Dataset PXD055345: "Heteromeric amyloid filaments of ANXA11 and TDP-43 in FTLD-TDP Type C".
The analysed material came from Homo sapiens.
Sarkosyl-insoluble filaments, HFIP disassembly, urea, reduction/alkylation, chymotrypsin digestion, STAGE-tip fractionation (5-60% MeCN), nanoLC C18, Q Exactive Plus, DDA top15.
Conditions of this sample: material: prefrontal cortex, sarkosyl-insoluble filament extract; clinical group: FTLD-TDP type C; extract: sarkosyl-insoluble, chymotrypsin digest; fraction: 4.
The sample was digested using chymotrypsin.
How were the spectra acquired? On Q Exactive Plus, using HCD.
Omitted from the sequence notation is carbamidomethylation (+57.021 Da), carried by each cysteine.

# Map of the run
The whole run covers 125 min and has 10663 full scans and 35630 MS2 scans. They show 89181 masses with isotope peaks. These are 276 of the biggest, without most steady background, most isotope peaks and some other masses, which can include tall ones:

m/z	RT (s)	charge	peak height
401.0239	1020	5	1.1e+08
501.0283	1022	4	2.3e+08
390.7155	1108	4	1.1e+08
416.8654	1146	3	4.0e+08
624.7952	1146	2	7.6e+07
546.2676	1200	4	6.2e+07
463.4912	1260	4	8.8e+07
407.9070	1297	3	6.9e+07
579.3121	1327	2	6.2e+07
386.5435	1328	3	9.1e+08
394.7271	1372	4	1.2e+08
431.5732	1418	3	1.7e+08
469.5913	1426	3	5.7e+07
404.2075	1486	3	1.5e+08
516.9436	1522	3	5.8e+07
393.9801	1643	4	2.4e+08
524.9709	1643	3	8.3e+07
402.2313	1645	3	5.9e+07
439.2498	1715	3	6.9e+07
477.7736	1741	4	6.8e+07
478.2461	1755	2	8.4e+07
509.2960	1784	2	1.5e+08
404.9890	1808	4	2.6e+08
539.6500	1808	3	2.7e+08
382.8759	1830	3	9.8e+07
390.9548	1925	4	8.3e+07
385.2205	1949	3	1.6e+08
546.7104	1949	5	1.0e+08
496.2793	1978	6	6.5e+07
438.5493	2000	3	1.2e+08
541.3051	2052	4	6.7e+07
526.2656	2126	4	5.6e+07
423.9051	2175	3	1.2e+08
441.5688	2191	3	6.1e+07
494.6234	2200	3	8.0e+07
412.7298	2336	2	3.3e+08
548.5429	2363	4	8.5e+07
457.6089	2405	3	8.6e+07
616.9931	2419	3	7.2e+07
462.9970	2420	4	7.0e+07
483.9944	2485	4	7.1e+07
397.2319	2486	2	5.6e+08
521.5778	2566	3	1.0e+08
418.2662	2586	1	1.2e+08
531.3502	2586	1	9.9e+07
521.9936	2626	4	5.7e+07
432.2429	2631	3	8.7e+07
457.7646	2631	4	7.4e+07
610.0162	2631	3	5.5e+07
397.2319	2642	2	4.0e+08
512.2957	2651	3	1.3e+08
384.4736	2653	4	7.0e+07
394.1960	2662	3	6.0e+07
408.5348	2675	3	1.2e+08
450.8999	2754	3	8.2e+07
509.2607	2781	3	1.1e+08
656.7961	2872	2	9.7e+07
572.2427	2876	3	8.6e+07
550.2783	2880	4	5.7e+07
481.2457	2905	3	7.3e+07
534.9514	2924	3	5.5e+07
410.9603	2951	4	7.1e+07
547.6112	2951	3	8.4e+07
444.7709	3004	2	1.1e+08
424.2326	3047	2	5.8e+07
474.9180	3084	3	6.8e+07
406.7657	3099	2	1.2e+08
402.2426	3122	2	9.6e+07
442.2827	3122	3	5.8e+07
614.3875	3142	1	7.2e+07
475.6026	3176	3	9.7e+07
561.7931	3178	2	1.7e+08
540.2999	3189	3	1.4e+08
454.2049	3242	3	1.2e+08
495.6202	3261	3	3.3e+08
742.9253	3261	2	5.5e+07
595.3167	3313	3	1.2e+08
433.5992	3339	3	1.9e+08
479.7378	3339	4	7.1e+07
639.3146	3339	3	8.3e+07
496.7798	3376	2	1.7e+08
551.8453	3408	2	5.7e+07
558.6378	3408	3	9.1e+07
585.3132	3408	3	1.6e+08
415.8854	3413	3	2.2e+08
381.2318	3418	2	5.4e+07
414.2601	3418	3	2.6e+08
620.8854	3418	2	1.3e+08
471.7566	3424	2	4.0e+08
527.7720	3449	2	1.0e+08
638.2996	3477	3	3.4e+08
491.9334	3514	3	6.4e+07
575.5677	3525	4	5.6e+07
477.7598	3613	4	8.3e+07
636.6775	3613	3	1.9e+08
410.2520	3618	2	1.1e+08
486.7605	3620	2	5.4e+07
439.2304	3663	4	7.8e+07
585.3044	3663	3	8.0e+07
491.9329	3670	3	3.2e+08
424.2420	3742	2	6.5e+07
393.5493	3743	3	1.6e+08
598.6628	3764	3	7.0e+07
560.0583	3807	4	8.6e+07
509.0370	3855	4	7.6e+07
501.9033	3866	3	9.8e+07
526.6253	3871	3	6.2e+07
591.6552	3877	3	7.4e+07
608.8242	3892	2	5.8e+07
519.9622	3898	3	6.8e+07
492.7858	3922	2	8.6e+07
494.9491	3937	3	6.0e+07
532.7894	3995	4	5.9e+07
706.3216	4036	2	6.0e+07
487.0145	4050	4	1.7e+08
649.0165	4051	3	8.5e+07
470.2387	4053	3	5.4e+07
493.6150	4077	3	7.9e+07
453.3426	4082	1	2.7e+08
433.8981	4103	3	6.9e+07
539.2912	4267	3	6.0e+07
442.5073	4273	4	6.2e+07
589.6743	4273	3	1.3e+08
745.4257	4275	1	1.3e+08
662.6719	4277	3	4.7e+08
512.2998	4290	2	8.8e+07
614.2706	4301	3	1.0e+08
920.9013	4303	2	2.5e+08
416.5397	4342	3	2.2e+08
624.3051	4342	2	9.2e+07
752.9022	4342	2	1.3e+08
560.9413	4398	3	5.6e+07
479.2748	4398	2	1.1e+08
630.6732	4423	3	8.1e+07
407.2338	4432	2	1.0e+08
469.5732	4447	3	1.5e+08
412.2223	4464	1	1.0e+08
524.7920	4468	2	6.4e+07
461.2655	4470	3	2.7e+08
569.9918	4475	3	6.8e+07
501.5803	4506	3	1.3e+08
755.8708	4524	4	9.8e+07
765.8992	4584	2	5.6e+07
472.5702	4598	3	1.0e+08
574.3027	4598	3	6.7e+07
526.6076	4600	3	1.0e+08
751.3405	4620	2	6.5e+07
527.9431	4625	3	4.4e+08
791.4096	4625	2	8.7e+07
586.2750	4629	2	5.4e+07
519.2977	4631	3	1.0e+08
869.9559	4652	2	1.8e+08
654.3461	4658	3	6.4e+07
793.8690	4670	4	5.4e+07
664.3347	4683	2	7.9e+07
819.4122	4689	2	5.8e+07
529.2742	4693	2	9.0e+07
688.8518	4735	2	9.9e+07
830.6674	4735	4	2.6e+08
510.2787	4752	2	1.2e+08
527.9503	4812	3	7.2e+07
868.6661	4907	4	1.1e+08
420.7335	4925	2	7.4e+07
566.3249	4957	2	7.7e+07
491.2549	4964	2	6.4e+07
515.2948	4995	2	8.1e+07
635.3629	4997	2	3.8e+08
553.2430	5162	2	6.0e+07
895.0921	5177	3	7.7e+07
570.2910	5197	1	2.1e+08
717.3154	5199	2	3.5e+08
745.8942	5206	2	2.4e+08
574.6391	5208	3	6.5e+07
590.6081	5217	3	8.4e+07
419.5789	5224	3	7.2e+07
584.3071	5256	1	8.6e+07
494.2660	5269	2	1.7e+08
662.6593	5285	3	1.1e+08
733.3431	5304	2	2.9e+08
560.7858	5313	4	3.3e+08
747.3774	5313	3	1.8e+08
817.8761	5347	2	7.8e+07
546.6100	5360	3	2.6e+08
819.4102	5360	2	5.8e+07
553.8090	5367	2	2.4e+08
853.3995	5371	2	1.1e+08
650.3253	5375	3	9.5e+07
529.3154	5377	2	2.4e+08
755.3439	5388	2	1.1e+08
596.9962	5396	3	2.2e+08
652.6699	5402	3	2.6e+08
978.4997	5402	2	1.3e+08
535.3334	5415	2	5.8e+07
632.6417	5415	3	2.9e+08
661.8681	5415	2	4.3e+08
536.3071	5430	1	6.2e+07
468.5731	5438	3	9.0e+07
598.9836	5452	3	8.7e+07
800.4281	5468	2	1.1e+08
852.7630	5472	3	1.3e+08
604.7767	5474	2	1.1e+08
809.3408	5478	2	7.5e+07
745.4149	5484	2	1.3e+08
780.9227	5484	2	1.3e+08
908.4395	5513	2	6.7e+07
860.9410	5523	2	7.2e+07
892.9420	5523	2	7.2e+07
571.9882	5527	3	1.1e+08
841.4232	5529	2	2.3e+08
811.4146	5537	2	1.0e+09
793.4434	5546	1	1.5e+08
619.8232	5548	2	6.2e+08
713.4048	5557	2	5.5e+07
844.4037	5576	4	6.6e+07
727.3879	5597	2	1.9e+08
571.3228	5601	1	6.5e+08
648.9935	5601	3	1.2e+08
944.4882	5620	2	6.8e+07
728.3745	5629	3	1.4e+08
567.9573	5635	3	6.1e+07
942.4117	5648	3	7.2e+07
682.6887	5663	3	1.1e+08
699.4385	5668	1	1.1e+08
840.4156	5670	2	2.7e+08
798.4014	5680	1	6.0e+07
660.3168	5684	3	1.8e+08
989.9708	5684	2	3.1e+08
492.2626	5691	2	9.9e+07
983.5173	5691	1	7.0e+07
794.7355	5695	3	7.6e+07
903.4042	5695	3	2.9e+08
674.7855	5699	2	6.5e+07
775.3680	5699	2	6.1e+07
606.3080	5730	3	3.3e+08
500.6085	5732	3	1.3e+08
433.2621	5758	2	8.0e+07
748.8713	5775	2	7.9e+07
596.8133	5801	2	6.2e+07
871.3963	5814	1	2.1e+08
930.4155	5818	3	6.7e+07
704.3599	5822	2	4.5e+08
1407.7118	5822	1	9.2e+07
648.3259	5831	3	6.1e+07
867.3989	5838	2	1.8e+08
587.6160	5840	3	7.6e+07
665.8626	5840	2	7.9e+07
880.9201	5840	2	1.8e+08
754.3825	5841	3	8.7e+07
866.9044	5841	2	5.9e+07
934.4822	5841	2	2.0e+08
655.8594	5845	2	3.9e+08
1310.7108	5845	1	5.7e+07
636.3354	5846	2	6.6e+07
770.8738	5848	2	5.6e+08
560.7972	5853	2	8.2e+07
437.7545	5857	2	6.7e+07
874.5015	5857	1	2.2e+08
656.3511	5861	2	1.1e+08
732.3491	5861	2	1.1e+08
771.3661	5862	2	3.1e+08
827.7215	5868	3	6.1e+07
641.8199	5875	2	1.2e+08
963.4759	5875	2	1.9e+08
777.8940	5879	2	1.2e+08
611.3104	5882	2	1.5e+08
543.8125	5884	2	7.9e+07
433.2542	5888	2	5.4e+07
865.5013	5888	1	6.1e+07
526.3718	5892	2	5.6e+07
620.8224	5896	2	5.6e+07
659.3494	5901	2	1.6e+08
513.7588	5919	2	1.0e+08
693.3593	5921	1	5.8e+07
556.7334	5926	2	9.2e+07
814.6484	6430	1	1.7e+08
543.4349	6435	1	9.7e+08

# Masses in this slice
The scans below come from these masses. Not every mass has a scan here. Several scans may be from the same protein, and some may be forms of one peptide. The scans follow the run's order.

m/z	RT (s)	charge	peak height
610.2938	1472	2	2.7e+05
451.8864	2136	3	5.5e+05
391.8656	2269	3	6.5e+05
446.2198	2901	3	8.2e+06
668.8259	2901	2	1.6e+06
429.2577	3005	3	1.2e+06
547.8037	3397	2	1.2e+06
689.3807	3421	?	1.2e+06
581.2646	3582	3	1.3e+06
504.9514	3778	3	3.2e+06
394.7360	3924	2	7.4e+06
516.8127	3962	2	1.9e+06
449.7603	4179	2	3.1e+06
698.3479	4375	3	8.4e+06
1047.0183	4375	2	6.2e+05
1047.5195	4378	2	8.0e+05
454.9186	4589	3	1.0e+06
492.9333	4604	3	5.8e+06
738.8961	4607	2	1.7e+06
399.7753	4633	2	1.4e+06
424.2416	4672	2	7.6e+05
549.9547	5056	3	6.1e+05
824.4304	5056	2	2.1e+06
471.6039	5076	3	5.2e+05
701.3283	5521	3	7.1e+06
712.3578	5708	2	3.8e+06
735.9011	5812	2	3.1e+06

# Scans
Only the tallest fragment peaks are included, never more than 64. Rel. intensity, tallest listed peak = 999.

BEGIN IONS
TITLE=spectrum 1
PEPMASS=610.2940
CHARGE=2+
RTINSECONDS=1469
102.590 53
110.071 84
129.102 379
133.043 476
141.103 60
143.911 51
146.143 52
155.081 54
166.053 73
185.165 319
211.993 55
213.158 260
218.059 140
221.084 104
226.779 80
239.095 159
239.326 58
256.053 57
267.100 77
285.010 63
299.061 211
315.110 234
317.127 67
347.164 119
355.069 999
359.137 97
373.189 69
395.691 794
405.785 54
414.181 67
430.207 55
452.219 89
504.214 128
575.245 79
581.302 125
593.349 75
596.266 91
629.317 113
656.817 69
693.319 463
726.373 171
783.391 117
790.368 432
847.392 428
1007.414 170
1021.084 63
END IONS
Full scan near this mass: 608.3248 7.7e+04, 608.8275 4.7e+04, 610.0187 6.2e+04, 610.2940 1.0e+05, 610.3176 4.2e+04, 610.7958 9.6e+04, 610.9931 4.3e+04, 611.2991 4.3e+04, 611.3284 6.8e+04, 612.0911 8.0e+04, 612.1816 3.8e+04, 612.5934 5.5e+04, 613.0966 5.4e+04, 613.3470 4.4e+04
Assigned peaks: [(166.053, "y1"), (267.100, "y2"), (452.219, "y4"), (596.266, "y6"), (693.319, "y7"), (347.164, "y7^2"), (790.368, "y8"), (395.691, "y8^2"), (847.392, "y9"), (1007.414, "y10"), (504.214, "y10^2"), (213.158, "b2"), (373.189, "b3"), (430.207, "b4"), (629.317, "y7-CH4SO"), (726.373, "y8-CH4SO"), (783.391, "y9-CH4SO"), (185.165, "a2"), (155.081, "int. GP"), (218.059, "int. CG"), (315.110, "int. CGP"), (133.043, "immonium C(cam)")]
Suggested sequence: VLCGPPGSGKTM(+15.99) (confident)
Protein: Cytoplasmic dynein 1 heavy chain 1 (DYNC1H1, Q14204)

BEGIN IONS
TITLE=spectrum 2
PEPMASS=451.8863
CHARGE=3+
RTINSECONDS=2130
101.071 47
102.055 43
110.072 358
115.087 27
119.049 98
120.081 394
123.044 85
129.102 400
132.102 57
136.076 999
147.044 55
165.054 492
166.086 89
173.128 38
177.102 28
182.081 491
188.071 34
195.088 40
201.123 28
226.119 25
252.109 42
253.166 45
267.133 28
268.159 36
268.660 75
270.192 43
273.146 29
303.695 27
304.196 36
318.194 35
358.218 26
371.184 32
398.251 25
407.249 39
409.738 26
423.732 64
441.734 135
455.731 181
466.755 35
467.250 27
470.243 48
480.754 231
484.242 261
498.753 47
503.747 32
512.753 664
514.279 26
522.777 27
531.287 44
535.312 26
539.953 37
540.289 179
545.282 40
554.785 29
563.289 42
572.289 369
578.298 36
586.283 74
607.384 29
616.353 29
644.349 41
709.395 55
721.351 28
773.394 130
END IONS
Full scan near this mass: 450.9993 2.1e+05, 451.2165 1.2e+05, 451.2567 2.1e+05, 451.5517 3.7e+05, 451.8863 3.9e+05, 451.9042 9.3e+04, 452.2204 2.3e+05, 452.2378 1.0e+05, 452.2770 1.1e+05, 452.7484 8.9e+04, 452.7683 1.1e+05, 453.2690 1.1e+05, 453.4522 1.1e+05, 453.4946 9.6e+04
Assigned peaks: [(182.081, "y1"), (270.192, "b2"), (398.251, "b3"), (545.282, "b4"), (273.146, "b4^2"), (644.349, "b5"), (773.394, "b6"), (455.731, "b7^2"), (484.242, "b8^2"), (512.753, "b9^2"), (586.283, "b10^2"), (253.166, "b2-NH3"), (709.395, "b6-CH4SO"), (503.747, "b9-H2O^2"), (195.088, "int. HG"), (252.109, "int. HGG"), (101.071, "immonium Q"), (102.055, "immonium E"), (110.072, "immonium H"), (120.081, "immonium F"), (136.076, "immonium Y")]
Suggested sequence: IRQM(+15.99)VEHGGFY via the M+1 peak (confident)
Protein: Cytoplasmic dynein 1 heavy chain 1 (DYNC1H1, Q14204)

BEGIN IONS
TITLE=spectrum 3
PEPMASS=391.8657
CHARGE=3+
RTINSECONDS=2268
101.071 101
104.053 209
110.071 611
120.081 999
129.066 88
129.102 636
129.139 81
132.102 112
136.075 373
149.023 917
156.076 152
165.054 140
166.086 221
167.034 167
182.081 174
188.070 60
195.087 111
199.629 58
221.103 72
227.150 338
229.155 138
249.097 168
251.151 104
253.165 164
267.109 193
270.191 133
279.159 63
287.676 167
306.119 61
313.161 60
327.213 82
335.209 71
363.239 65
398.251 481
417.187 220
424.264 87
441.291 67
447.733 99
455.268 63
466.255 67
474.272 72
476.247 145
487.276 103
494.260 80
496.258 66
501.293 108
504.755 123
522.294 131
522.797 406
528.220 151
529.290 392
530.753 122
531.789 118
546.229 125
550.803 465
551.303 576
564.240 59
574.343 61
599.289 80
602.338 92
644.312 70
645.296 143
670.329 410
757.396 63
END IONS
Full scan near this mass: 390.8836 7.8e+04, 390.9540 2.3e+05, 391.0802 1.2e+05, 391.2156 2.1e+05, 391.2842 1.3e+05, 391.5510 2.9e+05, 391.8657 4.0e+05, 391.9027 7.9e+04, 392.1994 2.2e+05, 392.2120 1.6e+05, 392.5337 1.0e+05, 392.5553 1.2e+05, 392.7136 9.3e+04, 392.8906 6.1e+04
Assigned peaks: [(166.086, "y1"), (417.187, "y4"), (546.229, "y5"), (645.296, "y6"), (530.753, "y9^2"), (270.191, "b2"), (398.251, "b3"), (199.629, "b3^2"), (529.290, "b4"), (757.396, "b6"), (447.733, "b7^2"), (476.247, "b8^2"), (504.755, "b9^2"), (528.220, "y5-H2O"), (253.165, "b2-NH3"), (501.293, "a4"), (101.071, "immonium Q"), (104.053, "immonium M"), (110.071, "immonium H"), (120.081, "immonium F")]
Suggested sequence: IRQMVEHGGF (confident)
Protein: Cytoplasmic dynein 1 heavy chain 1 (DYNC1H1, Q14204)

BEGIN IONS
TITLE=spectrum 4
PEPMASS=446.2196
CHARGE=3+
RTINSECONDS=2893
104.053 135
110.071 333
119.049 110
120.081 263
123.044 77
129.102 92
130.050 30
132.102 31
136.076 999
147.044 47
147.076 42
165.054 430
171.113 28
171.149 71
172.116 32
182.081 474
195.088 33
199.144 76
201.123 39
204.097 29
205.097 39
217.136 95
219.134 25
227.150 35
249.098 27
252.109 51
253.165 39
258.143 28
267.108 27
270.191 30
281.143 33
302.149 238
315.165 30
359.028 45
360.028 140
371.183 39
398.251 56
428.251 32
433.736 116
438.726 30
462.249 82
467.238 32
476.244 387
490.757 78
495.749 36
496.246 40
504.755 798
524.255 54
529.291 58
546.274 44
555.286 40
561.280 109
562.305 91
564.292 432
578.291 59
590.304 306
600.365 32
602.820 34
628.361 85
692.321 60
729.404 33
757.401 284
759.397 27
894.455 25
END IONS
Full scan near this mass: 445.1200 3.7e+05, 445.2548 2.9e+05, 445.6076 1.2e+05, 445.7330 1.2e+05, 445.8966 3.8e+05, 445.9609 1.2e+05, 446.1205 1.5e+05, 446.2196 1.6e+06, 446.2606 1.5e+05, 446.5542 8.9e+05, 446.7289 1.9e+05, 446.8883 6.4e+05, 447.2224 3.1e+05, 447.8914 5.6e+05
Compared with scan 3, the neutral mass is about 163.06 Da heavier. Recurring here: that scan's b2, b3, b4, b6, b8^2 and b9^2.
Assigned peaks: [(182.081, "y1"), (270.191, "b2"), (398.251, "b3"), (529.291, "b4"), (628.361, "b5"), (757.401, "b6"), (894.455, "b7"), (476.244, "b8^2"), (504.755, "b9^2"), (578.291, "b10^2"), (253.165, "b2-NH3"), (438.726, "b7-H2O^2"), (467.238, "b8-H2O^2"), (495.749, "b9-H2O^2"), (496.246, "b9-NH3^2"), (600.365, "a5"), (729.404, "a6"), (195.088, "int. HG"), (205.097, "int. GF"), (249.098, "int. EH-H2O"), (252.109, "int. HGG"), (267.108, "int. EH"), (104.053, "immonium M"), (110.071, "immonium H"), (120.081, "immonium F"), (136.076, "immonium Y")]
Suggested sequence: IRQMVEHGGFY (confident)
Protein: Cytoplasmic dynein 1 heavy chain 1 (DYNC1H1, Q14204)

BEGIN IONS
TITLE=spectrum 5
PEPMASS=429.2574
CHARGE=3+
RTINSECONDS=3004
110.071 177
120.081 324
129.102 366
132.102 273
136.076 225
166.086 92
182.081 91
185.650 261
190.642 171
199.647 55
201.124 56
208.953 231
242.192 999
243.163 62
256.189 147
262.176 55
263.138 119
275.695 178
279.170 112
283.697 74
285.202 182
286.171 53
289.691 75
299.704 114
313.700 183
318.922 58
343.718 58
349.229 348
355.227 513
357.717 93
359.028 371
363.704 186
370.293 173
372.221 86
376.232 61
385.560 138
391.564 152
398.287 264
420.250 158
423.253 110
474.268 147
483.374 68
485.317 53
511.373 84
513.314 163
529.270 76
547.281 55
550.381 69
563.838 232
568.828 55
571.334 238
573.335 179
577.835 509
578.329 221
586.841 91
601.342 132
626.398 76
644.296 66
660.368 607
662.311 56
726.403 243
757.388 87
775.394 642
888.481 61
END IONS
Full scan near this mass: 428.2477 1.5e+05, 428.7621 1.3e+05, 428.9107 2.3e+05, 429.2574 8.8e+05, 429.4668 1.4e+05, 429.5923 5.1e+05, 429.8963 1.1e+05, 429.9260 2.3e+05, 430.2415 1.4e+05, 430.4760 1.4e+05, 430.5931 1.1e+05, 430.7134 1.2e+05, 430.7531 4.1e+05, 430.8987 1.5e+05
Assigned peaks: [(132.102, "y1"), (474.268, "y4"), (573.335, "y5"), (660.368, "y6"), (775.394, "y7"), (888.481, "y8"), (285.202, "b2"), (398.287, "b3"), (199.647, "b3^2"), (511.373, "b4"), (256.189, "b4^2"), (626.398, "b5"), (313.700, "b5^2"), (513.314, "b9^2"), (577.835, "b10^2"), (757.388, "y7-H2O"), (190.642, "b3-H2O^2"), (568.828, "b10-H2O^2"), (370.293, "a3"), (483.374, "a4"), (423.253, "prec-H2O^3")]
Suggested sequence: RKIIDSVRGEL (confident)
Protein: Cytoplasmic dynein 1 heavy chain 1 (DYNC1H1, Q14204)

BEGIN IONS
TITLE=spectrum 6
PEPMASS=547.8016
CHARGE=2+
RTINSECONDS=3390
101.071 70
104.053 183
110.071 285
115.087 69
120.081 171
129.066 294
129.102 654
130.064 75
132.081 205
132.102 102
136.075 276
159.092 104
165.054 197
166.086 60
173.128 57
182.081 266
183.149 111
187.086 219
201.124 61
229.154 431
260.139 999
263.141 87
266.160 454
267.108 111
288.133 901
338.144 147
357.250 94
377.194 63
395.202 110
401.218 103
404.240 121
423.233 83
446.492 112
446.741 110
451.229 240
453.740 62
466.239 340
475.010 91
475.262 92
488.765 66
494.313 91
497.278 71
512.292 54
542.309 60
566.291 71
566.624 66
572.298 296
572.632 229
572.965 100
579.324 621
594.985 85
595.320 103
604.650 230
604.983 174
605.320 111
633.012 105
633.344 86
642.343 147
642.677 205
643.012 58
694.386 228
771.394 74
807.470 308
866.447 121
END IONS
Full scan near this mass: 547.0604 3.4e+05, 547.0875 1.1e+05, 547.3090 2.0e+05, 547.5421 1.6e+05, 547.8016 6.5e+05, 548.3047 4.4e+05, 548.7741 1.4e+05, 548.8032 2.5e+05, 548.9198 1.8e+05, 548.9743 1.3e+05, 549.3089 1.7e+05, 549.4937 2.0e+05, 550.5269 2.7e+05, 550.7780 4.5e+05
Assigned peaks: [(132.102, "y1"), (229.154, "y2"), (357.250, "y3"), (694.386, "y6"), (807.470, "y7"), (404.240, "y7^2"), (497.278, "y8^2"), (288.133, "b2"), (401.218, "b3"), (866.447, "b7"), (488.765, "y8-NH3^2"), (260.139, "a2"), (338.144, "int. AEH"), (377.194, "int. EHK-H2O"), (395.202, "int. EHK"), (451.229, "int. LAEH"), (466.239, "int. AEHK"), (110.071, "immonium H"), (159.092, "immonium W")]
Suggested sequence: TWLAEHKPL (confident)
Protein: Cytoplasmic dynein 1 heavy chain 1 (DYNC1H1, Q14204)

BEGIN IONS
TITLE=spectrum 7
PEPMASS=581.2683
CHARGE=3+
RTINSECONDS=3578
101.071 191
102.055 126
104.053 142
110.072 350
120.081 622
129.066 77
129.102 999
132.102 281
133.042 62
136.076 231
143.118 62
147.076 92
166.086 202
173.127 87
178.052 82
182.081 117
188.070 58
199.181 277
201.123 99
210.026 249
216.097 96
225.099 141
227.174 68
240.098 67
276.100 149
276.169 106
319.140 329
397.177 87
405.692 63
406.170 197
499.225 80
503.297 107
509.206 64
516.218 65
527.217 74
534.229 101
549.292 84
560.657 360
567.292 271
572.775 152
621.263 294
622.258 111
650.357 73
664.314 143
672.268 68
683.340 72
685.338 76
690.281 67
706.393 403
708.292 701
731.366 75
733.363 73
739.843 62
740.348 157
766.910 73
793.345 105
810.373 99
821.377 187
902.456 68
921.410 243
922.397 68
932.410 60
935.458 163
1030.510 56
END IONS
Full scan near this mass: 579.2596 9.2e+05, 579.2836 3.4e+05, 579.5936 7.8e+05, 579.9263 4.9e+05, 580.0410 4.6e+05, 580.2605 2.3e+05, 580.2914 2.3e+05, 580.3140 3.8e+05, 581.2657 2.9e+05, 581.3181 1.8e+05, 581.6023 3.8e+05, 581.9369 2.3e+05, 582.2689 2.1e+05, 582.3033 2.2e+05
Assigned peaks: [(182.081, "y1"), (319.140, "y2"), (406.170, "y3"), (534.229, "y4"), (621.263, "y5"), (708.292, "y6"), (821.377, "y7"), (276.169, "b2"), (549.292, "b4"), (664.314, "b5"), (793.345, "b6"), (397.177, "b6^2"), (921.410, "b7"), (516.218, "y4-H2O"), (690.281, "y6-H2O"), (932.410, "y8-NH3"), (101.071, "immonium Q"), (102.055, "immonium E"), (110.072, "immonium H"), (120.081, "immonium F"), (133.042, "immonium C(cam)"), (136.076, "immonium Y")]
Suggested sequence: FKLCDEQLSSQSHY (confident)
Protein: Cytoplasmic dynein 1 heavy chain 1 (DYNC1H1, Q14204)

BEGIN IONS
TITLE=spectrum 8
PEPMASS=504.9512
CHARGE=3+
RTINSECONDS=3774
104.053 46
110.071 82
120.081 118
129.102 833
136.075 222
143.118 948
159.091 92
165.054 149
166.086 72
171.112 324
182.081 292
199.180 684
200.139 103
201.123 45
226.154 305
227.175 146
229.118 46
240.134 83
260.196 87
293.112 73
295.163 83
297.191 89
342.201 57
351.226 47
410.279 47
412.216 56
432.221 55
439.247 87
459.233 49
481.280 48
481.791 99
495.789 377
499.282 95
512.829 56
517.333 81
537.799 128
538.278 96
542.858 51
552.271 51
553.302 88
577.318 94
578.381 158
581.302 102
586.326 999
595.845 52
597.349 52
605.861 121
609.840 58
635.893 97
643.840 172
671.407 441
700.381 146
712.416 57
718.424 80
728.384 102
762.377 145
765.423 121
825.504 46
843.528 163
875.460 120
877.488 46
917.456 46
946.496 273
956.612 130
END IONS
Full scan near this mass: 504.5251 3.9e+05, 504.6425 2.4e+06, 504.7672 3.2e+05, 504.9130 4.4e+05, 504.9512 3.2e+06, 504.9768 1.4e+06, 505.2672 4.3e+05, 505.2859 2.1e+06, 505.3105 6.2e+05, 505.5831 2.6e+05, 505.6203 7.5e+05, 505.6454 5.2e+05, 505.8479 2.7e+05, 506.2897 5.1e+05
Assigned peaks: [(182.081, "y1"), (295.163, "y2"), (432.221, "y3"), (762.377, "y6"), (875.460, "y7"), (946.496, "y8"), (537.799, "y9^2"), (586.326, "y10^2"), (643.840, "y11^2"), (700.381, "y12^2"), (227.175, "b2"), (342.201, "b3"), (609.840, "b11^2"), (577.318, "y10-H2O^2"), (199.180, "a2"), (297.191, "int. PKA"), (412.216, "int. DPKA"), (110.071, "immonium H"), (136.075, "immonium Y")]
Suggested sequence: IIDPKAISKDHLY (confident)
Protein: Cytoplasmic dynein 1 heavy chain 1 (DYNC1H1, Q14204)

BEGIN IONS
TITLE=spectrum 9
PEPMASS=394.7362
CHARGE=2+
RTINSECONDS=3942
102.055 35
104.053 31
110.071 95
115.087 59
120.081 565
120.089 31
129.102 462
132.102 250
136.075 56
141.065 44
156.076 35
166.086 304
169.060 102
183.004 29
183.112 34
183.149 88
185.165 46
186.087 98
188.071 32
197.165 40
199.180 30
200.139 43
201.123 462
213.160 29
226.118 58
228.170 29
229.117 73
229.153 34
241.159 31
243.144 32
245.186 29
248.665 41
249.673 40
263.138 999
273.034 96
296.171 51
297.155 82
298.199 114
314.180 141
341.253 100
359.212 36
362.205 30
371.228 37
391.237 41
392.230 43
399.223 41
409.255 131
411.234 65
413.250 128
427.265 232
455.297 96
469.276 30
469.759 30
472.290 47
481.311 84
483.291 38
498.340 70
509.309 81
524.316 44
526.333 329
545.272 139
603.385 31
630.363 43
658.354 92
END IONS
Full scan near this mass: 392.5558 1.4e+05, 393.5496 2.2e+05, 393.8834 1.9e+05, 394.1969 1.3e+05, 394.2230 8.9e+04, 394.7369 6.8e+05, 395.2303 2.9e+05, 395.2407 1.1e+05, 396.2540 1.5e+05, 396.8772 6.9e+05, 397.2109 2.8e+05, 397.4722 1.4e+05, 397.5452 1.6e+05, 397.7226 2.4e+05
Assigned peaks: [(166.086, "y1"), (263.138, "y2"), (362.205, "y3"), (603.385, "y5"), (186.087, "b2"), (314.180, "b3"), (427.265, "b4"), (526.333, "b5"), (169.060, "b2-NH3"), (296.171, "b3-H2O"), (297.155, "b3-NH3"), (409.255, "b4-H2O"), (509.309, "b5-NH3"), (498.340, "a5"), (185.165, "int. IV-CO"), (213.160, "int. IV"), (243.144, "int. NK"), (341.253, "int. KIV"), (455.297, "int. NKIV"), (120.081, "immonium F")]
Suggested sequence: ANKIVPF (confident)
Protein: Cytoplasmic dynein 1 heavy chain 1 (DYNC1H1, Q14204)

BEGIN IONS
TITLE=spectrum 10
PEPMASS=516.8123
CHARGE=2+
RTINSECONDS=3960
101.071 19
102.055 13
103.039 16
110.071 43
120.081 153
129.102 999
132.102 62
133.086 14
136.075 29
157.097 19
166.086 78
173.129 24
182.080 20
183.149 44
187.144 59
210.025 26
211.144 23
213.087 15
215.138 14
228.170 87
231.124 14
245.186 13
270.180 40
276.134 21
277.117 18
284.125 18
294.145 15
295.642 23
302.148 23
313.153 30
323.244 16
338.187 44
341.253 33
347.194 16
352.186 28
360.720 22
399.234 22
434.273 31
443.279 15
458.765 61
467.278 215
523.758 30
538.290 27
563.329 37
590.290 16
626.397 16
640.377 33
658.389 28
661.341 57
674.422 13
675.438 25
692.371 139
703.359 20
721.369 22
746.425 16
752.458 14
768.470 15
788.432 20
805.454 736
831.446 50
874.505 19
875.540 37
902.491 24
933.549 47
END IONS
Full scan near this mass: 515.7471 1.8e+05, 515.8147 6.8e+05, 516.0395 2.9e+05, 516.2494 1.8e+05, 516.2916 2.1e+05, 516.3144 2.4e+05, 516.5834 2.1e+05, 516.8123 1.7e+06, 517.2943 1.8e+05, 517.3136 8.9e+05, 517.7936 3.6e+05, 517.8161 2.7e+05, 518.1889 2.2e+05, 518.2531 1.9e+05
Assigned peaks: [(166.086, "y1"), (294.145, "y2"), (563.329, "y4"), (692.371, "y5"), (805.454, "y6"), (933.549, "y7"), (467.278, "y7^2"), (228.170, "b2"), (341.253, "b3"), (626.397, "b5"), (434.273, "b7^2"), (276.134, "y2-H2O"), (277.117, "y2-NH3"), (788.432, "y6-NH3"), (458.765, "y7-NH3^2"), (211.144, "b2-NH3"), (323.244, "b3-H2O"), (399.234, "int. LER"), (101.071, "immonium Q"), (102.055, "immonium E"), (120.081, "immonium F")]
Suggested sequence: VKLERIQF (confident)
Protein: Cytoplasmic dynein 1 heavy chain 1 (DYNC1H1, Q14204)

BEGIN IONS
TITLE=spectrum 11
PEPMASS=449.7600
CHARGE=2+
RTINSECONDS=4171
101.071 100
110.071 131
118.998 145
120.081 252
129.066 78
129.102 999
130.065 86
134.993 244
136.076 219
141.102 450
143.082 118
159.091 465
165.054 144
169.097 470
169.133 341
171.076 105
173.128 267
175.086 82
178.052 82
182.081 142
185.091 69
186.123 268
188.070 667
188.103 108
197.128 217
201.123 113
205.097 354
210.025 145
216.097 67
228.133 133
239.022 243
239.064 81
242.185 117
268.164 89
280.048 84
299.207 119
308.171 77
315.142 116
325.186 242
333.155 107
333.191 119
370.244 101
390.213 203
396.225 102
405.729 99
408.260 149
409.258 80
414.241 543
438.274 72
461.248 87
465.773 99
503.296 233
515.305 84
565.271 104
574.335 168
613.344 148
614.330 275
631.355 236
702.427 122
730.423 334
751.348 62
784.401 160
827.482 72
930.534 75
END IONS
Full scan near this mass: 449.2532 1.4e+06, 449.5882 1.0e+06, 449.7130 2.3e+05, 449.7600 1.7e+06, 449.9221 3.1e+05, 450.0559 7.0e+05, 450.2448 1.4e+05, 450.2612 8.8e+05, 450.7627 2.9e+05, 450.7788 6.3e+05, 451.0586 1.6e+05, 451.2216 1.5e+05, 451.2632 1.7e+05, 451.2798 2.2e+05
Assigned peaks: [(205.097, "y1"), (333.191, "y2"), (390.213, "y3"), (503.296, "y4"), (631.355, "y5"), (730.423, "y6"), (827.482, "y7"), (414.241, "y7^2"), (169.097, "b2"), (268.164, "b3"), (396.225, "b4"), (614.330, "y5-NH3"), (405.729, "y7-NH3^2"), (141.102, "a2"), (299.207, "int. LGK"), (325.186, "int. PVQ"), (438.274, "int. PVQL"), (101.071, "immonium Q"), (159.091, "immonium W")]
Suggested sequence: APVQLGKW (confident)
Protein: Cytoplasmic dynein 1 heavy chain 1 (DYNC1H1, Q14204)
Apparently also in the isolation window: NTTVDIKLKQW [z=3] - b2 216.097, y2 333.155, y3 461.248, y4 574.335, y5 702.427, y7 930.534

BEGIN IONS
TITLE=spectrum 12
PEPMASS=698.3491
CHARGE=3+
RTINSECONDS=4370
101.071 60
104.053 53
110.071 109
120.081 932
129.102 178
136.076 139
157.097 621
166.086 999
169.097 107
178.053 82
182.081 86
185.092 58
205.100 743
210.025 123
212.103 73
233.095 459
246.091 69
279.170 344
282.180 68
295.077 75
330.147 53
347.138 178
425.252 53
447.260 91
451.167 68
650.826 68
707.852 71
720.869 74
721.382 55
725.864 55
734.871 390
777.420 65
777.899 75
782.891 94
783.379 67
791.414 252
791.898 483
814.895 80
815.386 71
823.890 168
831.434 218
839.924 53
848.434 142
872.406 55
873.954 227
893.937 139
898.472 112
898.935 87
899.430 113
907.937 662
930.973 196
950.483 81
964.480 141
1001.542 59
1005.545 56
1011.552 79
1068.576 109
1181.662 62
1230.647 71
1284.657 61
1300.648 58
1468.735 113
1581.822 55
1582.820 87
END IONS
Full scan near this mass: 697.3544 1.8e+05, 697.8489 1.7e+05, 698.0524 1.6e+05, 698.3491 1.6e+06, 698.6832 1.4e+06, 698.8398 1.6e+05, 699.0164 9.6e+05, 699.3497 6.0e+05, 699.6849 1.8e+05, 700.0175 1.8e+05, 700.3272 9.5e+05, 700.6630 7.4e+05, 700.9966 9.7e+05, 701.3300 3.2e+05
Assigned peaks: [(166.086, "y1"), (279.170, "y2"), (447.260, "y4"), (777.420, "y8"), (873.954, "y17^2"), (930.973, "y18^2"), (233.095, "b2"), (347.138, "b3"), (823.890, "b16^2"), (907.937, "b18^2"), (964.480, "b19^2"), (815.386, "b16-NH3^2"), (898.935, "b18-H2O^2"), (899.430, "b18-NH3^2"), (205.100, "a2"), (157.097, "int. PS-CO"), (169.097, "int. PA"), (185.092, "int. PS"), (212.103, "int. NP"), (246.091, "int. MN"), (282.180, "int. PAL"), (104.053, "immonium M"), (120.081, "immonium F")]
Suggested sequence: TMNPSSEGLKDRAATSPALF (probable)
Protein: Cytoplasmic dynein 1 heavy chain 1 (DYNC1H1, Q14204)

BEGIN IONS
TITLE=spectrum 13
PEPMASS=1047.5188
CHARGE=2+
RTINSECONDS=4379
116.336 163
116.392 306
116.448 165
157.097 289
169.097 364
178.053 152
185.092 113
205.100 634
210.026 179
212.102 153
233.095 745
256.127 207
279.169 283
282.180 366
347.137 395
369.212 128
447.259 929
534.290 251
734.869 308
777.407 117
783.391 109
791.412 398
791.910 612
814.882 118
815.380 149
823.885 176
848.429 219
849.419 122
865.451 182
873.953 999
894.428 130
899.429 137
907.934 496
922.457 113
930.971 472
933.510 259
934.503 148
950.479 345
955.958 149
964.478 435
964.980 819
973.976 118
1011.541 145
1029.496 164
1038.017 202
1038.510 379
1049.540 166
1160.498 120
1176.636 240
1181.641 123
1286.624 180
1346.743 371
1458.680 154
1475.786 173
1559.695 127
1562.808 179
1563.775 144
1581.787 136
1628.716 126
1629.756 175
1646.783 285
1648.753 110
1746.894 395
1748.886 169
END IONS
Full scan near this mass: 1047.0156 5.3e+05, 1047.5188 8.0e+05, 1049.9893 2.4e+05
Assigned peaks: [(279.169, "y2"), (447.259, "y4"), (534.290, "y5"), (777.407, "y8"), (933.510, "y9"), (1176.636, "y11"), (1346.743, "y13"), (1475.786, "y14"), (1562.808, "y15"), (1746.894, "y17"), (873.953, "y17^2"), (930.971, "y18^2"), (233.095, "b2"), (347.137, "b3"), (1458.680, "b14"), (1646.783, "b16"), (823.885, "b16^2"), (907.934, "b18^2"), (964.478, "b19^2"), (922.457, "y18-NH3^2"), (1629.756, "b16-NH3"), (814.882, "b16-H2O^2"), (815.380, "b16-NH3^2"), (899.429, "b18-NH3^2"), (955.958, "b19-NH3^2"), (205.100, "a2"), (1038.017, "prec-H2O^2"), (1038.510, "prec-NH3^2"), (157.097, "int. PS-CO"), (169.097, "int. PA"), (185.092, "int. PS"), (212.102, "int. NP"), (256.127, "int. SPA"), (282.180, "int. PAL"), (369.212, "int. SPAL"), (964.980, "b19^2 M+1")]
Suggested sequence: TMNPSSEGLKDRAATSPALF via the M+1 peak (confident)
Protein: Cytoplasmic dynein 1 heavy chain 1 (DYNC1H1, Q14204)

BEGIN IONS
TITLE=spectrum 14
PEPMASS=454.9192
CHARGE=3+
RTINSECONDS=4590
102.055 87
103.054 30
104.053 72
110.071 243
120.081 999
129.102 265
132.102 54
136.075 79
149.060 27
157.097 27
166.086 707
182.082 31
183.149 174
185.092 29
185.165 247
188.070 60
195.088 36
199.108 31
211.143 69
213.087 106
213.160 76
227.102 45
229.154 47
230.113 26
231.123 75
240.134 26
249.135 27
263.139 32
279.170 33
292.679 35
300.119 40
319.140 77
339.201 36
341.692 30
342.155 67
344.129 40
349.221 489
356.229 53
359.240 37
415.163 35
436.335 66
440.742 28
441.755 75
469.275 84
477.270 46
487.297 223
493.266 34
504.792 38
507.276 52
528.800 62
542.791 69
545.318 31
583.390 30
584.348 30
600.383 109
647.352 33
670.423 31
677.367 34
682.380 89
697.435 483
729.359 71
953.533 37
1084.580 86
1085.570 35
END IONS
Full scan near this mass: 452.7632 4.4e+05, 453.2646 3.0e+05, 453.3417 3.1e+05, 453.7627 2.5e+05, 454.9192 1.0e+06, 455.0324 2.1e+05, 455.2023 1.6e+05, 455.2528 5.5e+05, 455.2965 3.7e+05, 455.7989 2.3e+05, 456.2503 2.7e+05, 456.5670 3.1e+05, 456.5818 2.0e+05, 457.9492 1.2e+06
Assigned peaks: [(166.086, "y1"), (279.170, "y2"), (356.229, "b3"), (583.390, "b5"), (670.423, "b6"), (441.755, "b8^2"), (507.276, "b9^2"), (1084.580, "b10"), (542.791, "b10^2"), (240.134, "b2-NH3"), (120.081, "b2-H2O^2"), (339.201, "b3-NH3"), (300.119, "int. SPD"), (344.129, "int. PDM"), (415.163, "int. PDMA"), (104.053, "immonium M")]
Suggested sequence: KQVKVSPDMAIF (confident)
Protein: Cytoplasmic dynein 1 heavy chain 1 (DYNC1H1, Q14204)

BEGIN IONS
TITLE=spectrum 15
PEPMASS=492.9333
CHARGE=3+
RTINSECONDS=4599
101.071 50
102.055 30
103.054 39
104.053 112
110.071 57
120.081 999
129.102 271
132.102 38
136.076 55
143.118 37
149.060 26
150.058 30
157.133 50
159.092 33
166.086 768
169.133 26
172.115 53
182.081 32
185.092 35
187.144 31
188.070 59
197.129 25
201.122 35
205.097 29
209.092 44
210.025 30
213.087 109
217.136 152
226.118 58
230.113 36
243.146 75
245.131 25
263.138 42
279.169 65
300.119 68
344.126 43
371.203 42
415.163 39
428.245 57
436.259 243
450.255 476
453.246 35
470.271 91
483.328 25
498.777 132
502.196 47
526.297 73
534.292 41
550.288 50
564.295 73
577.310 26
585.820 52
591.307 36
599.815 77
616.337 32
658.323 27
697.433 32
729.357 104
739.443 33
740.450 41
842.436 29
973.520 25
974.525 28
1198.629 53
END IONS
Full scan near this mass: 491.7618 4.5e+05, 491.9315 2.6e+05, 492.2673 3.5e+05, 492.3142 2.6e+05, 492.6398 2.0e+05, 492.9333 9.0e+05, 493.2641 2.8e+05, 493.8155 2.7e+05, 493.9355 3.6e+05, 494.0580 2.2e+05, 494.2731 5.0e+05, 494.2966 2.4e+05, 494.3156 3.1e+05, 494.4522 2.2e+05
Compared with scan 14, this peptide measures about 114.04 Da heavier. Recurring here: scan 14's y1 and y2. Shifted by that mass, divided by the ion's charge: scan 14's b3 to 470.271 (b4 here), b5 to 697.433 (b6 here), b8^2 to 498.777 (b9^2 here), b9^2 to 564.295 (b10^2 here), b10 to 1198.629 (b11 here).
Assigned peaks: [(166.086, "y1"), (279.169, "y2"), (243.146, "b2"), (371.203, "b3"), (470.271, "b4"), (697.433, "b6"), (498.777, "b9^2"), (564.295, "b10^2"), (1198.629, "b11"), (599.815, "b11^2"), (226.118, "b2-NH3"), (453.246, "b4-NH3"), (591.307, "b11-NH3^2"), (185.092, "int. SP"), (213.087, "int. PD"), (300.119, "int. SPD"), (344.126, "int. PDM"), (415.163, "int. PDMA"), (101.071, "immonium Q"), (104.053, "immonium M"), (120.081, "immonium F")]
Suggested sequence: NKQVKVSPDMAIF (confident)
Protein: Cytoplasmic dynein 1 heavy chain 1 (DYNC1H1, Q14204)

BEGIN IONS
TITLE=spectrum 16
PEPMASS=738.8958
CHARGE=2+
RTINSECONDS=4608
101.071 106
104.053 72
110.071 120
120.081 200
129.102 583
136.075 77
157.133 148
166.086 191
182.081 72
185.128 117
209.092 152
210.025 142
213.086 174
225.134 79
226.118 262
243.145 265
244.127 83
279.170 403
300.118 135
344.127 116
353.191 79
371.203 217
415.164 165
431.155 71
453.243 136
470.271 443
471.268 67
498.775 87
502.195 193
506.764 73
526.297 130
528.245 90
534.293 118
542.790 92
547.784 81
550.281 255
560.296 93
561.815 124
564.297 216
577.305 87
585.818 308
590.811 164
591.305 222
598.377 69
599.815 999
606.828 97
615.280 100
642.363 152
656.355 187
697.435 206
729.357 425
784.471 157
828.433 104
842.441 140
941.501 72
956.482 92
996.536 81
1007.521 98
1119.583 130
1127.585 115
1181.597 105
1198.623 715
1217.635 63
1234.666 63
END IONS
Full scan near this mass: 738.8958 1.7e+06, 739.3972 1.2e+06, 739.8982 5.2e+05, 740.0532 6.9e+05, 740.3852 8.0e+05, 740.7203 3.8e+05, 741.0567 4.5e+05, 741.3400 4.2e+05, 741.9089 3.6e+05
The same neutral mass as scan 15, in a different charge state and at about the same time. Shared peaks include scan 15's b4, b6, b9^2, b10^2, b11, b11^2, y1 and y2.
Assigned peaks: [(166.086, "y1"), (279.170, "y2"), (1007.521, "y9"), (243.145, "b2"), (371.203, "b3"), (470.271, "b4"), (697.435, "b6"), (784.471, "b7"), (996.536, "b9"), (498.775, "b9^2"), (1127.585, "b10"), (564.297, "b10^2"), (1198.623, "b11"), (599.815, "b11^2"), (656.355, "b12^2"), (225.134, "b2-H2O"), (226.118, "b2-NH3"), (353.191, "b3-H2O"), (453.243, "b4-NH3"), (1181.597, "b11-NH3"), (590.811, "b11-H2O^2"), (591.305, "b11-NH3^2"), (157.133, "int. AI-CO"), (185.128, "int. AI"), (213.086, "int. PD"), (300.118, "int. SPD"), (344.127, "int. PDM"), (415.164, "int. PDMA"), (431.155, "int. SPDM"), (528.245, "int. PDMAI"), (101.071, "immonium Q"), (104.053, "immonium M"), (120.081, "immonium F")]
Suggested sequence: NKQVKVSPDMAIF (confident)
Protein: Cytoplasmic dynein 1 heavy chain 1 (DYNC1H1, Q14204)

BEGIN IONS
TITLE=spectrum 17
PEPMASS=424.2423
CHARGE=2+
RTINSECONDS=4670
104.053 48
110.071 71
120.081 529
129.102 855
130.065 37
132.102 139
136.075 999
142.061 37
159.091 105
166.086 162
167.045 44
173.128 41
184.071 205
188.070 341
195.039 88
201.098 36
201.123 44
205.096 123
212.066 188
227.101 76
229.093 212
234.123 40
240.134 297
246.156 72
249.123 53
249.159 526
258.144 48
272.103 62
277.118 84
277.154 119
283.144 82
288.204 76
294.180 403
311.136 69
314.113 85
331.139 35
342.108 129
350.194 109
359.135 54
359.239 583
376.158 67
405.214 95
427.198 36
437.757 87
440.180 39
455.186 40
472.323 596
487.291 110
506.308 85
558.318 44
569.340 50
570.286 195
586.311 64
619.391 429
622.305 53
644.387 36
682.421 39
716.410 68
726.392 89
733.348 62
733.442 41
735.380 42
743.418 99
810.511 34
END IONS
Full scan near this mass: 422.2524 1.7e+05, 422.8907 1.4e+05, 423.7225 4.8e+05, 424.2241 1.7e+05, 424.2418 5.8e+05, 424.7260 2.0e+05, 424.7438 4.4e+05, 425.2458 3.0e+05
Assigned peaks: [(132.102, "y1"), (288.204, "y2"), (359.239, "y3"), (472.323, "y4"), (619.391, "y5"), (229.093, "b2"), (376.158, "b3"), (716.410, "y6-NH3"), (212.066, "b2-NH3"), (359.135, "b3-NH3"), (201.098, "a2"), (120.081, "immonium F")]
Suggested sequence: NNFLARL (confident)
Protein: Cytoplasmic dynein 1 heavy chain 1 (DYNC1H1, Q14204)

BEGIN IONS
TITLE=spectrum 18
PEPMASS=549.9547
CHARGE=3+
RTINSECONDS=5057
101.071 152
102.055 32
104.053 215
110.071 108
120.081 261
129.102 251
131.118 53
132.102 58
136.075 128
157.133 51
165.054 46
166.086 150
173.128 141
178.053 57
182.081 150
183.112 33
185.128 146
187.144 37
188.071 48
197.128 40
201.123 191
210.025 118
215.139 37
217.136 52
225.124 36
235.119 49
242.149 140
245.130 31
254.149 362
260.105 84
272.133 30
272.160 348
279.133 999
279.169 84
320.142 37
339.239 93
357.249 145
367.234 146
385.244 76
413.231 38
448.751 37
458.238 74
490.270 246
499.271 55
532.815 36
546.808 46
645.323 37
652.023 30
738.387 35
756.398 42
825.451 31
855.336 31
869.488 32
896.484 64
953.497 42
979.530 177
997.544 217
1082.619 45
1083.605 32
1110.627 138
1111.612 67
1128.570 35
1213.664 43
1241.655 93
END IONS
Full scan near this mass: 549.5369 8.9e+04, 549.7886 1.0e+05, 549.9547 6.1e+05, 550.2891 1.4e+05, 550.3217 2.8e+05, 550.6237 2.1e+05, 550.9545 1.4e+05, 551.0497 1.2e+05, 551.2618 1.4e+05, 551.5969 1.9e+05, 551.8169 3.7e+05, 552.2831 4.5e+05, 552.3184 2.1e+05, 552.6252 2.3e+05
Assigned peaks: [(182.081, "y1"), (279.133, "y2"), (242.149, "b2"), (825.451, "b7"), (413.231, "b7^2"), (896.484, "b8"), (448.751, "b8^2"), (997.544, "b9"), (499.271, "b9^2"), (1110.627, "b10"), (1241.655, "b11"), (225.124, "b2-NH3"), (979.530, "b9-H2O"), (490.270, "b9-H2O^2"), (546.808, "b10-H2O^2"), (1213.664, "a11"), (187.144, "int. TI-CO"), (197.128, "int. TI-H2O"), (215.139, "int. TI"), (217.136, "int. IM-CO"), (245.130, "int. IM"), (260.105, "int. MQ"), (272.133, "int. RD"), (101.071, "immonium Q"), (104.053, "immonium M"), (136.075, "immonium Y")]
Suggested sequence: LQIQRDAATIMQPY (confident)
Protein: Cytoplasmic dynein 1 heavy chain 1 (DYNC1H1, Q14204)

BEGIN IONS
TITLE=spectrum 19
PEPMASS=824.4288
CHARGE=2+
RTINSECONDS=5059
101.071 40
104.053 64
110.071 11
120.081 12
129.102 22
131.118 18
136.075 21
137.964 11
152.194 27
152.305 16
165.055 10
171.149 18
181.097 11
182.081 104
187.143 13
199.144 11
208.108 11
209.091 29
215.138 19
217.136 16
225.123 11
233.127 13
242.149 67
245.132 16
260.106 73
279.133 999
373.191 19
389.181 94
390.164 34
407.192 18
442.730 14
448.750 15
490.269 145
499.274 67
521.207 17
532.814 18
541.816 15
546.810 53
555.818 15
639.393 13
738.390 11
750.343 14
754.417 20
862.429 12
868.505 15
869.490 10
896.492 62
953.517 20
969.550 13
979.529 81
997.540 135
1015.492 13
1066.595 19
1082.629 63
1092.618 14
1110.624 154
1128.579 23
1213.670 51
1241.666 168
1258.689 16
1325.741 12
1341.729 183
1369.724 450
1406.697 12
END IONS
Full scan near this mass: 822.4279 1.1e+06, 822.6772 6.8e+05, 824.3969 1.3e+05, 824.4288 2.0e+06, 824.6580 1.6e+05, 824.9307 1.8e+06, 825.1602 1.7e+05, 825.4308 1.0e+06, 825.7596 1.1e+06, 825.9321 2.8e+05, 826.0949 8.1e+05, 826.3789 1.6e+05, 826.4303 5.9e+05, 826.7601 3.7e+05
The same neutral mass as scan 18, at another charge and at about the same time. The peaks in common include that scan's b8, b8^2, b9, b9^2, b10, b11, y1 and y2.
Assigned peaks: [(182.081, "y1"), (279.133, "y2"), (407.192, "y3"), (1406.697, "y12"), (242.149, "b2"), (639.393, "b5"), (754.417, "b6"), (896.492, "b8"), (448.750, "b8^2"), (997.540, "b9"), (499.274, "b9^2"), (1110.624, "b10"), (555.818, "b10^2"), (1241.666, "b11"), (1369.724, "b12"), (389.181, "y3-H2O"), (390.164, "y3-NH3"), (521.207, "y4-NH3"), (225.123, "b2-NH3"), (979.529, "b9-H2O"), (490.269, "b9-H2O^2"), (1092.618, "b10-H2O"), (546.810, "b10-H2O^2"), (969.550, "a9"), (1082.629, "a10"), (1213.670, "a11"), (1341.729, "a12"), (187.143, "int. TI-CO"), (215.138, "int. TI"), (217.136, "int. IM-CO"), (245.132, "int. IM"), (260.106, "int. MQ"), (373.191, "int. IMQ"), (101.071, "immonium Q"), (104.053, "immonium M"), (136.075, "immonium Y")]
Suggested sequence: LQIQRDAATIMQPY (confident)
Protein: Cytoplasmic dynein 1 heavy chain 1 (DYNC1H1, Q14204)

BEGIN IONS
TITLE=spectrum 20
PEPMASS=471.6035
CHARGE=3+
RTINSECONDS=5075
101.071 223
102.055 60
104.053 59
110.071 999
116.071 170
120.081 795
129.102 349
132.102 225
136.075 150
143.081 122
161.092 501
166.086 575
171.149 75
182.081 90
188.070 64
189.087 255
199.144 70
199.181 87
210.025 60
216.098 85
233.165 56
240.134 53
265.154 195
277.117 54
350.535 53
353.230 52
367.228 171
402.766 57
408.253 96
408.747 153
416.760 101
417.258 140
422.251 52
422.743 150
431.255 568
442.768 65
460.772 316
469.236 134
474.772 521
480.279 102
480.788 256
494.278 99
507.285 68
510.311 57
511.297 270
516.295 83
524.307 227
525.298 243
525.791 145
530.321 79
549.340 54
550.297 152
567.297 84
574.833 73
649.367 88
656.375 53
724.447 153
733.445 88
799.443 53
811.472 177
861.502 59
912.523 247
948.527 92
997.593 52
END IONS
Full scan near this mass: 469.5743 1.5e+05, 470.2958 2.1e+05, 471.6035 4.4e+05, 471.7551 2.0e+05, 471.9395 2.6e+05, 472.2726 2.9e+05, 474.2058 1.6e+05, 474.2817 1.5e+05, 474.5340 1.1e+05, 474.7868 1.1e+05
Assigned peaks: [(166.086, "y1"), (265.154, "y2"), (997.593, "y8"), (656.375, "y11^2"), (189.087, "b2"), (799.443, "b7"), (912.523, "b8"), (525.298, "b9^2"), (574.833, "b10^2"), (516.295, "b9-H2O^2"), (161.092, "a2"), (101.071, "immonium Q"), (110.071, "immonium H"), (120.081, "immonium F")]
Suggested sequence: TSQVIRNLHVVF (confident)
Protein: Cytoplasmic dynein 1 heavy chain 1 (DYNC1H1, Q14204)

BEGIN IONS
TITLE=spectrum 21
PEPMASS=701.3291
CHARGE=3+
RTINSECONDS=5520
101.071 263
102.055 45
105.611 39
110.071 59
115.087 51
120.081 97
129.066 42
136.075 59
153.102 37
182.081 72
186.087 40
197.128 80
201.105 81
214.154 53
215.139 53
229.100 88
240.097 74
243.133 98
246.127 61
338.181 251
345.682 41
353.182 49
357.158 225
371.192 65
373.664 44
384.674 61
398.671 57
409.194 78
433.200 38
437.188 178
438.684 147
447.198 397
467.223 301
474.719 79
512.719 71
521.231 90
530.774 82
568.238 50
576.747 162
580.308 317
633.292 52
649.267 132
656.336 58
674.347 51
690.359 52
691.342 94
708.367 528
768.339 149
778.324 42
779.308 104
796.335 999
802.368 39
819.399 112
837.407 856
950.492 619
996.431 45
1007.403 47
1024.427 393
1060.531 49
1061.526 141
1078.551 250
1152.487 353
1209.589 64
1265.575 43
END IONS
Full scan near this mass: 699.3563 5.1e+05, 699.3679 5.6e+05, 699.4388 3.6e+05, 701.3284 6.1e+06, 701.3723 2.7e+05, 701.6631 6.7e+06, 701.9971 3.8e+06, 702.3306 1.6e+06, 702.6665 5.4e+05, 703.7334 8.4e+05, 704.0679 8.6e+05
Assigned peaks: [(182.081, "y1"), (338.181, "y2"), (467.223, "y3"), (580.308, "y4"), (708.367, "y5"), (837.407, "y6"), (950.492, "y7"), (1078.551, "y8"), (1209.589, "y9"), (186.087, "b2"), (437.188, "b4"), (649.267, "b6"), (796.335, "b7"), (398.671, "b7^2"), (447.198, "b8^2"), (1024.427, "b9"), (512.719, "b9^2"), (1152.487, "b10"), (576.747, "b10^2"), (1265.575, "b11"), (633.292, "b11^2"), (690.359, "y5-H2O"), (691.342, "y5-NH3"), (345.682, "y5-H2O^2"), (819.399, "y6-H2O"), (1060.531, "y8-H2O"), (1061.526, "y8-NH3"), (530.774, "y8-H2O^2"), (778.324, "b7-H2O"), (779.308, "b7-NH3"), (438.684, "b8-NH3^2"), (1007.403, "b9-NH3"), (568.238, "b10-NH3^2"), (409.194, "a4"), (768.339, "a7"), (996.431, "a9"), (201.105, "int. PM-CO"), (215.139, "int. IE-CO"), (229.100, "int. PM"), (243.133, "int. IE"), (353.182, "int. QIE-H2O"), (357.158, "int. PMQ"), (371.192, "int. QIE"), (101.071, "immonium Q"), (102.055, "immonium E"), (110.071, "immonium H"), (120.081, "immonium F"), (136.075, "immonium Y")]
Suggested sequence: NANHPDFPMQIEQLERY (confident)
Protein: Cytoplasmic dynein 1 heavy chain 1 (DYNC1H1, Q14204)

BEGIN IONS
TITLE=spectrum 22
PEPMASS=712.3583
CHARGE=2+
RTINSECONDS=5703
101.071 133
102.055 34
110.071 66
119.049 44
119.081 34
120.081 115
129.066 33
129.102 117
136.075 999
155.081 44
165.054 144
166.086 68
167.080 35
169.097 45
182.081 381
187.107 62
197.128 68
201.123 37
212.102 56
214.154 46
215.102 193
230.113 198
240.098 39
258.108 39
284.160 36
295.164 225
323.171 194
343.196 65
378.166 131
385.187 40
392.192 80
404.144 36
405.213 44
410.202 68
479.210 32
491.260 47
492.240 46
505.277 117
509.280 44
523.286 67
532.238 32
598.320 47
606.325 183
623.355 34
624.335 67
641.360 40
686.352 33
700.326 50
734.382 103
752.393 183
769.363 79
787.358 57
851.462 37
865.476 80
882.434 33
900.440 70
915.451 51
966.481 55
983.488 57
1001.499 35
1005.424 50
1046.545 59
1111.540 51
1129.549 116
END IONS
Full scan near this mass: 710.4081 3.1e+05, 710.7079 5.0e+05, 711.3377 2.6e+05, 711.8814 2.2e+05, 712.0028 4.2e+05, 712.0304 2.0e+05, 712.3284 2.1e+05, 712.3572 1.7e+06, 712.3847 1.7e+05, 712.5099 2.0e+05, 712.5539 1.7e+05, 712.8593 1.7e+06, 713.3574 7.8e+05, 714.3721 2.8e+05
Assigned peaks: [(182.081, "y1"), (295.164, "y2"), (1046.545, "y10"), (215.102, "b2"), (378.166, "b3"), (532.238, "b5"), (700.326, "b7"), (787.358, "b8"), (900.440, "b9"), (1001.499, "b10"), (1129.549, "b11"), (405.213, "y3-H2O"), (882.434, "b9-H2O"), (983.488, "b10-H2O"), (1111.540, "b11-H2O"), (187.107, "a2"), (155.081, "int. PG"), (169.097, "int. PA"), (201.123, "int. SL"), (212.102, "int. TQ-H2O"), (230.113, "int. TQ"), (323.171, "int. PGPA"), (343.196, "int. LTQ"), (410.202, "int. PGPAS"), (523.286, "int. PGPASL"), (598.320, "int. PASLTQ"), (101.071, "immonium Q"), (136.075, "immonium Y")]
Suggested sequence: VDYPGPASLTQIY (confident)
Protein: Cytoplasmic dynein 1 heavy chain 1 (DYNC1H1, Q14204)

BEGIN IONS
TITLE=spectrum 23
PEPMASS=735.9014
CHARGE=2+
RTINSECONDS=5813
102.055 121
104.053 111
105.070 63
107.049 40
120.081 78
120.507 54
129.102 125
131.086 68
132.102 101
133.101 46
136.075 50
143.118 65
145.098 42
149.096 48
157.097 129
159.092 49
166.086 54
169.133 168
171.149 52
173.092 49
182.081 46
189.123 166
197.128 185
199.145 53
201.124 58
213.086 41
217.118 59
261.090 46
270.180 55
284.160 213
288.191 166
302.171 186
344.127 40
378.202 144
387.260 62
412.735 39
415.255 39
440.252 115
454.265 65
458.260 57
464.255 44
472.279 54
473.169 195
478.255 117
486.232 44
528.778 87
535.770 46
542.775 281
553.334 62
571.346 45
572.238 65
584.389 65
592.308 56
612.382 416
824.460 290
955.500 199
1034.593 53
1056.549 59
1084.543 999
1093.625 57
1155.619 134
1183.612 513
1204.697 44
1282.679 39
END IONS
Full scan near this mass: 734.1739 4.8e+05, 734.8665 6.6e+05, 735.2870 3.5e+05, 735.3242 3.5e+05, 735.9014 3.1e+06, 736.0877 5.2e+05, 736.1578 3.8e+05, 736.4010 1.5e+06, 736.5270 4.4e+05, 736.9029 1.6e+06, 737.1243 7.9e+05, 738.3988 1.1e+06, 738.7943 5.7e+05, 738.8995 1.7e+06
Assigned peaks: [(132.102, "y1"), (189.123, "y2"), (288.191, "y3"), (387.260, "y4"), (612.382, "b6"), (824.460, "b8"), (412.735, "b8^2"), (955.500, "b9"), (478.255, "b9^2"), (1084.543, "b10"), (542.775, "b10^2"), (1183.612, "b11"), (592.308, "b11^2"), (1282.679, "b12"), (270.180, "y3-H2O"), (584.389, "a6"), (1056.549, "a10"), (1155.619, "a11"), (129.102, "int. VG-CO"), (157.097, "int. VG"), (171.149, "int. VV-CO"), (199.145, "int. VV"), (213.086, "int. PD"), (261.090, "int. ME"), (344.127, "int. PDM"), (473.169, "int. PDME"), (572.238, "int. PDMEV"), (102.055, "immonium E"), (104.053, "immonium M")]
Suggested sequence: SALRALPDMEVVGL (confident)
Protein: Cytoplasmic dynein 1 heavy chain 1 (DYNC1H1, Q14204)

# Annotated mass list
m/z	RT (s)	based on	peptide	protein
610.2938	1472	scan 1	VLCGPPGSGKTM(+15.99)	DYNC1H1
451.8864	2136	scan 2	IRQM(+15.99)VEHGGFY via the M+1 peak	DYNC1H1
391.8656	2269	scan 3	IRQMVEHGGF	DYNC1H1
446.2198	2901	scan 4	IRQMVEHGGFY	DYNC1H1
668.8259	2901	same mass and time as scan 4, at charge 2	IRQMVEHGGFY	DYNC1H1
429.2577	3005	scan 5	RKIIDSVRGEL	DYNC1H1
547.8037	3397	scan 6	TWLAEHKPL	DYNC1H1
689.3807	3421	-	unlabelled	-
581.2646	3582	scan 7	FKLCDEQLSSQSHY	DYNC1H1
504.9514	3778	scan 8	IIDPKAISKDHLY	DYNC1H1
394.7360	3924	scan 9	ANKIVPF	DYNC1H1
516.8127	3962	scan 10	VKLERIQF	DYNC1H1
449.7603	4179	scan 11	APVQLGKW	DYNC1H1
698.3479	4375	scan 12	TMNPSSEGLKDRAATSPALF	DYNC1H1
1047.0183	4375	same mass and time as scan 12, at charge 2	TMNPSSEGLKDRAATSPALF	DYNC1H1
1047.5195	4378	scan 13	TMNPSSEGLKDRAATSPALF via the M+1 peak	DYNC1H1
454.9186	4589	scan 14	KQVKVSPDMAIF	DYNC1H1
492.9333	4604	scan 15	NKQVKVSPDMAIF	DYNC1H1
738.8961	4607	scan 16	NKQVKVSPDMAIF	DYNC1H1
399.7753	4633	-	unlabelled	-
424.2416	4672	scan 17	NNFLARL	DYNC1H1
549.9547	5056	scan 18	LQIQRDAATIMQPY	DYNC1H1
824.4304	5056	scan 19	LQIQRDAATIMQPY	DYNC1H1
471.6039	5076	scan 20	TSQVIRNLHVVF	DYNC1H1
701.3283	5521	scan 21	NANHPDFPMQIEQLERY	DYNC1H1
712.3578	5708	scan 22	VDYPGPASLTQIY	DYNC1H1
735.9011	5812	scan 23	SALRALPDMEVVGL	DYNC1H1

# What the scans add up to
- Scans 1, 2, 3, 4, 5, 6, 7, 8, 9, 10, 11, 12, 13, 14, 15, 16, 17, 18, 19, 20, 21, 22 and 23: 19 peptides of Cytoplasmic dynein 1 heavy chain 1 (DYNC1H1, Q14204). These scans cover residues 2003-2015, 2066-2086, 2253-2265, 2285-2295, 2376-2382, 2413-2426, 2473-2489, 2583-2603, 2607-2620, 2651-2658, 2683-2693, 2701-2708, 2736-2748 and 3055-3086 of its 4646 residues.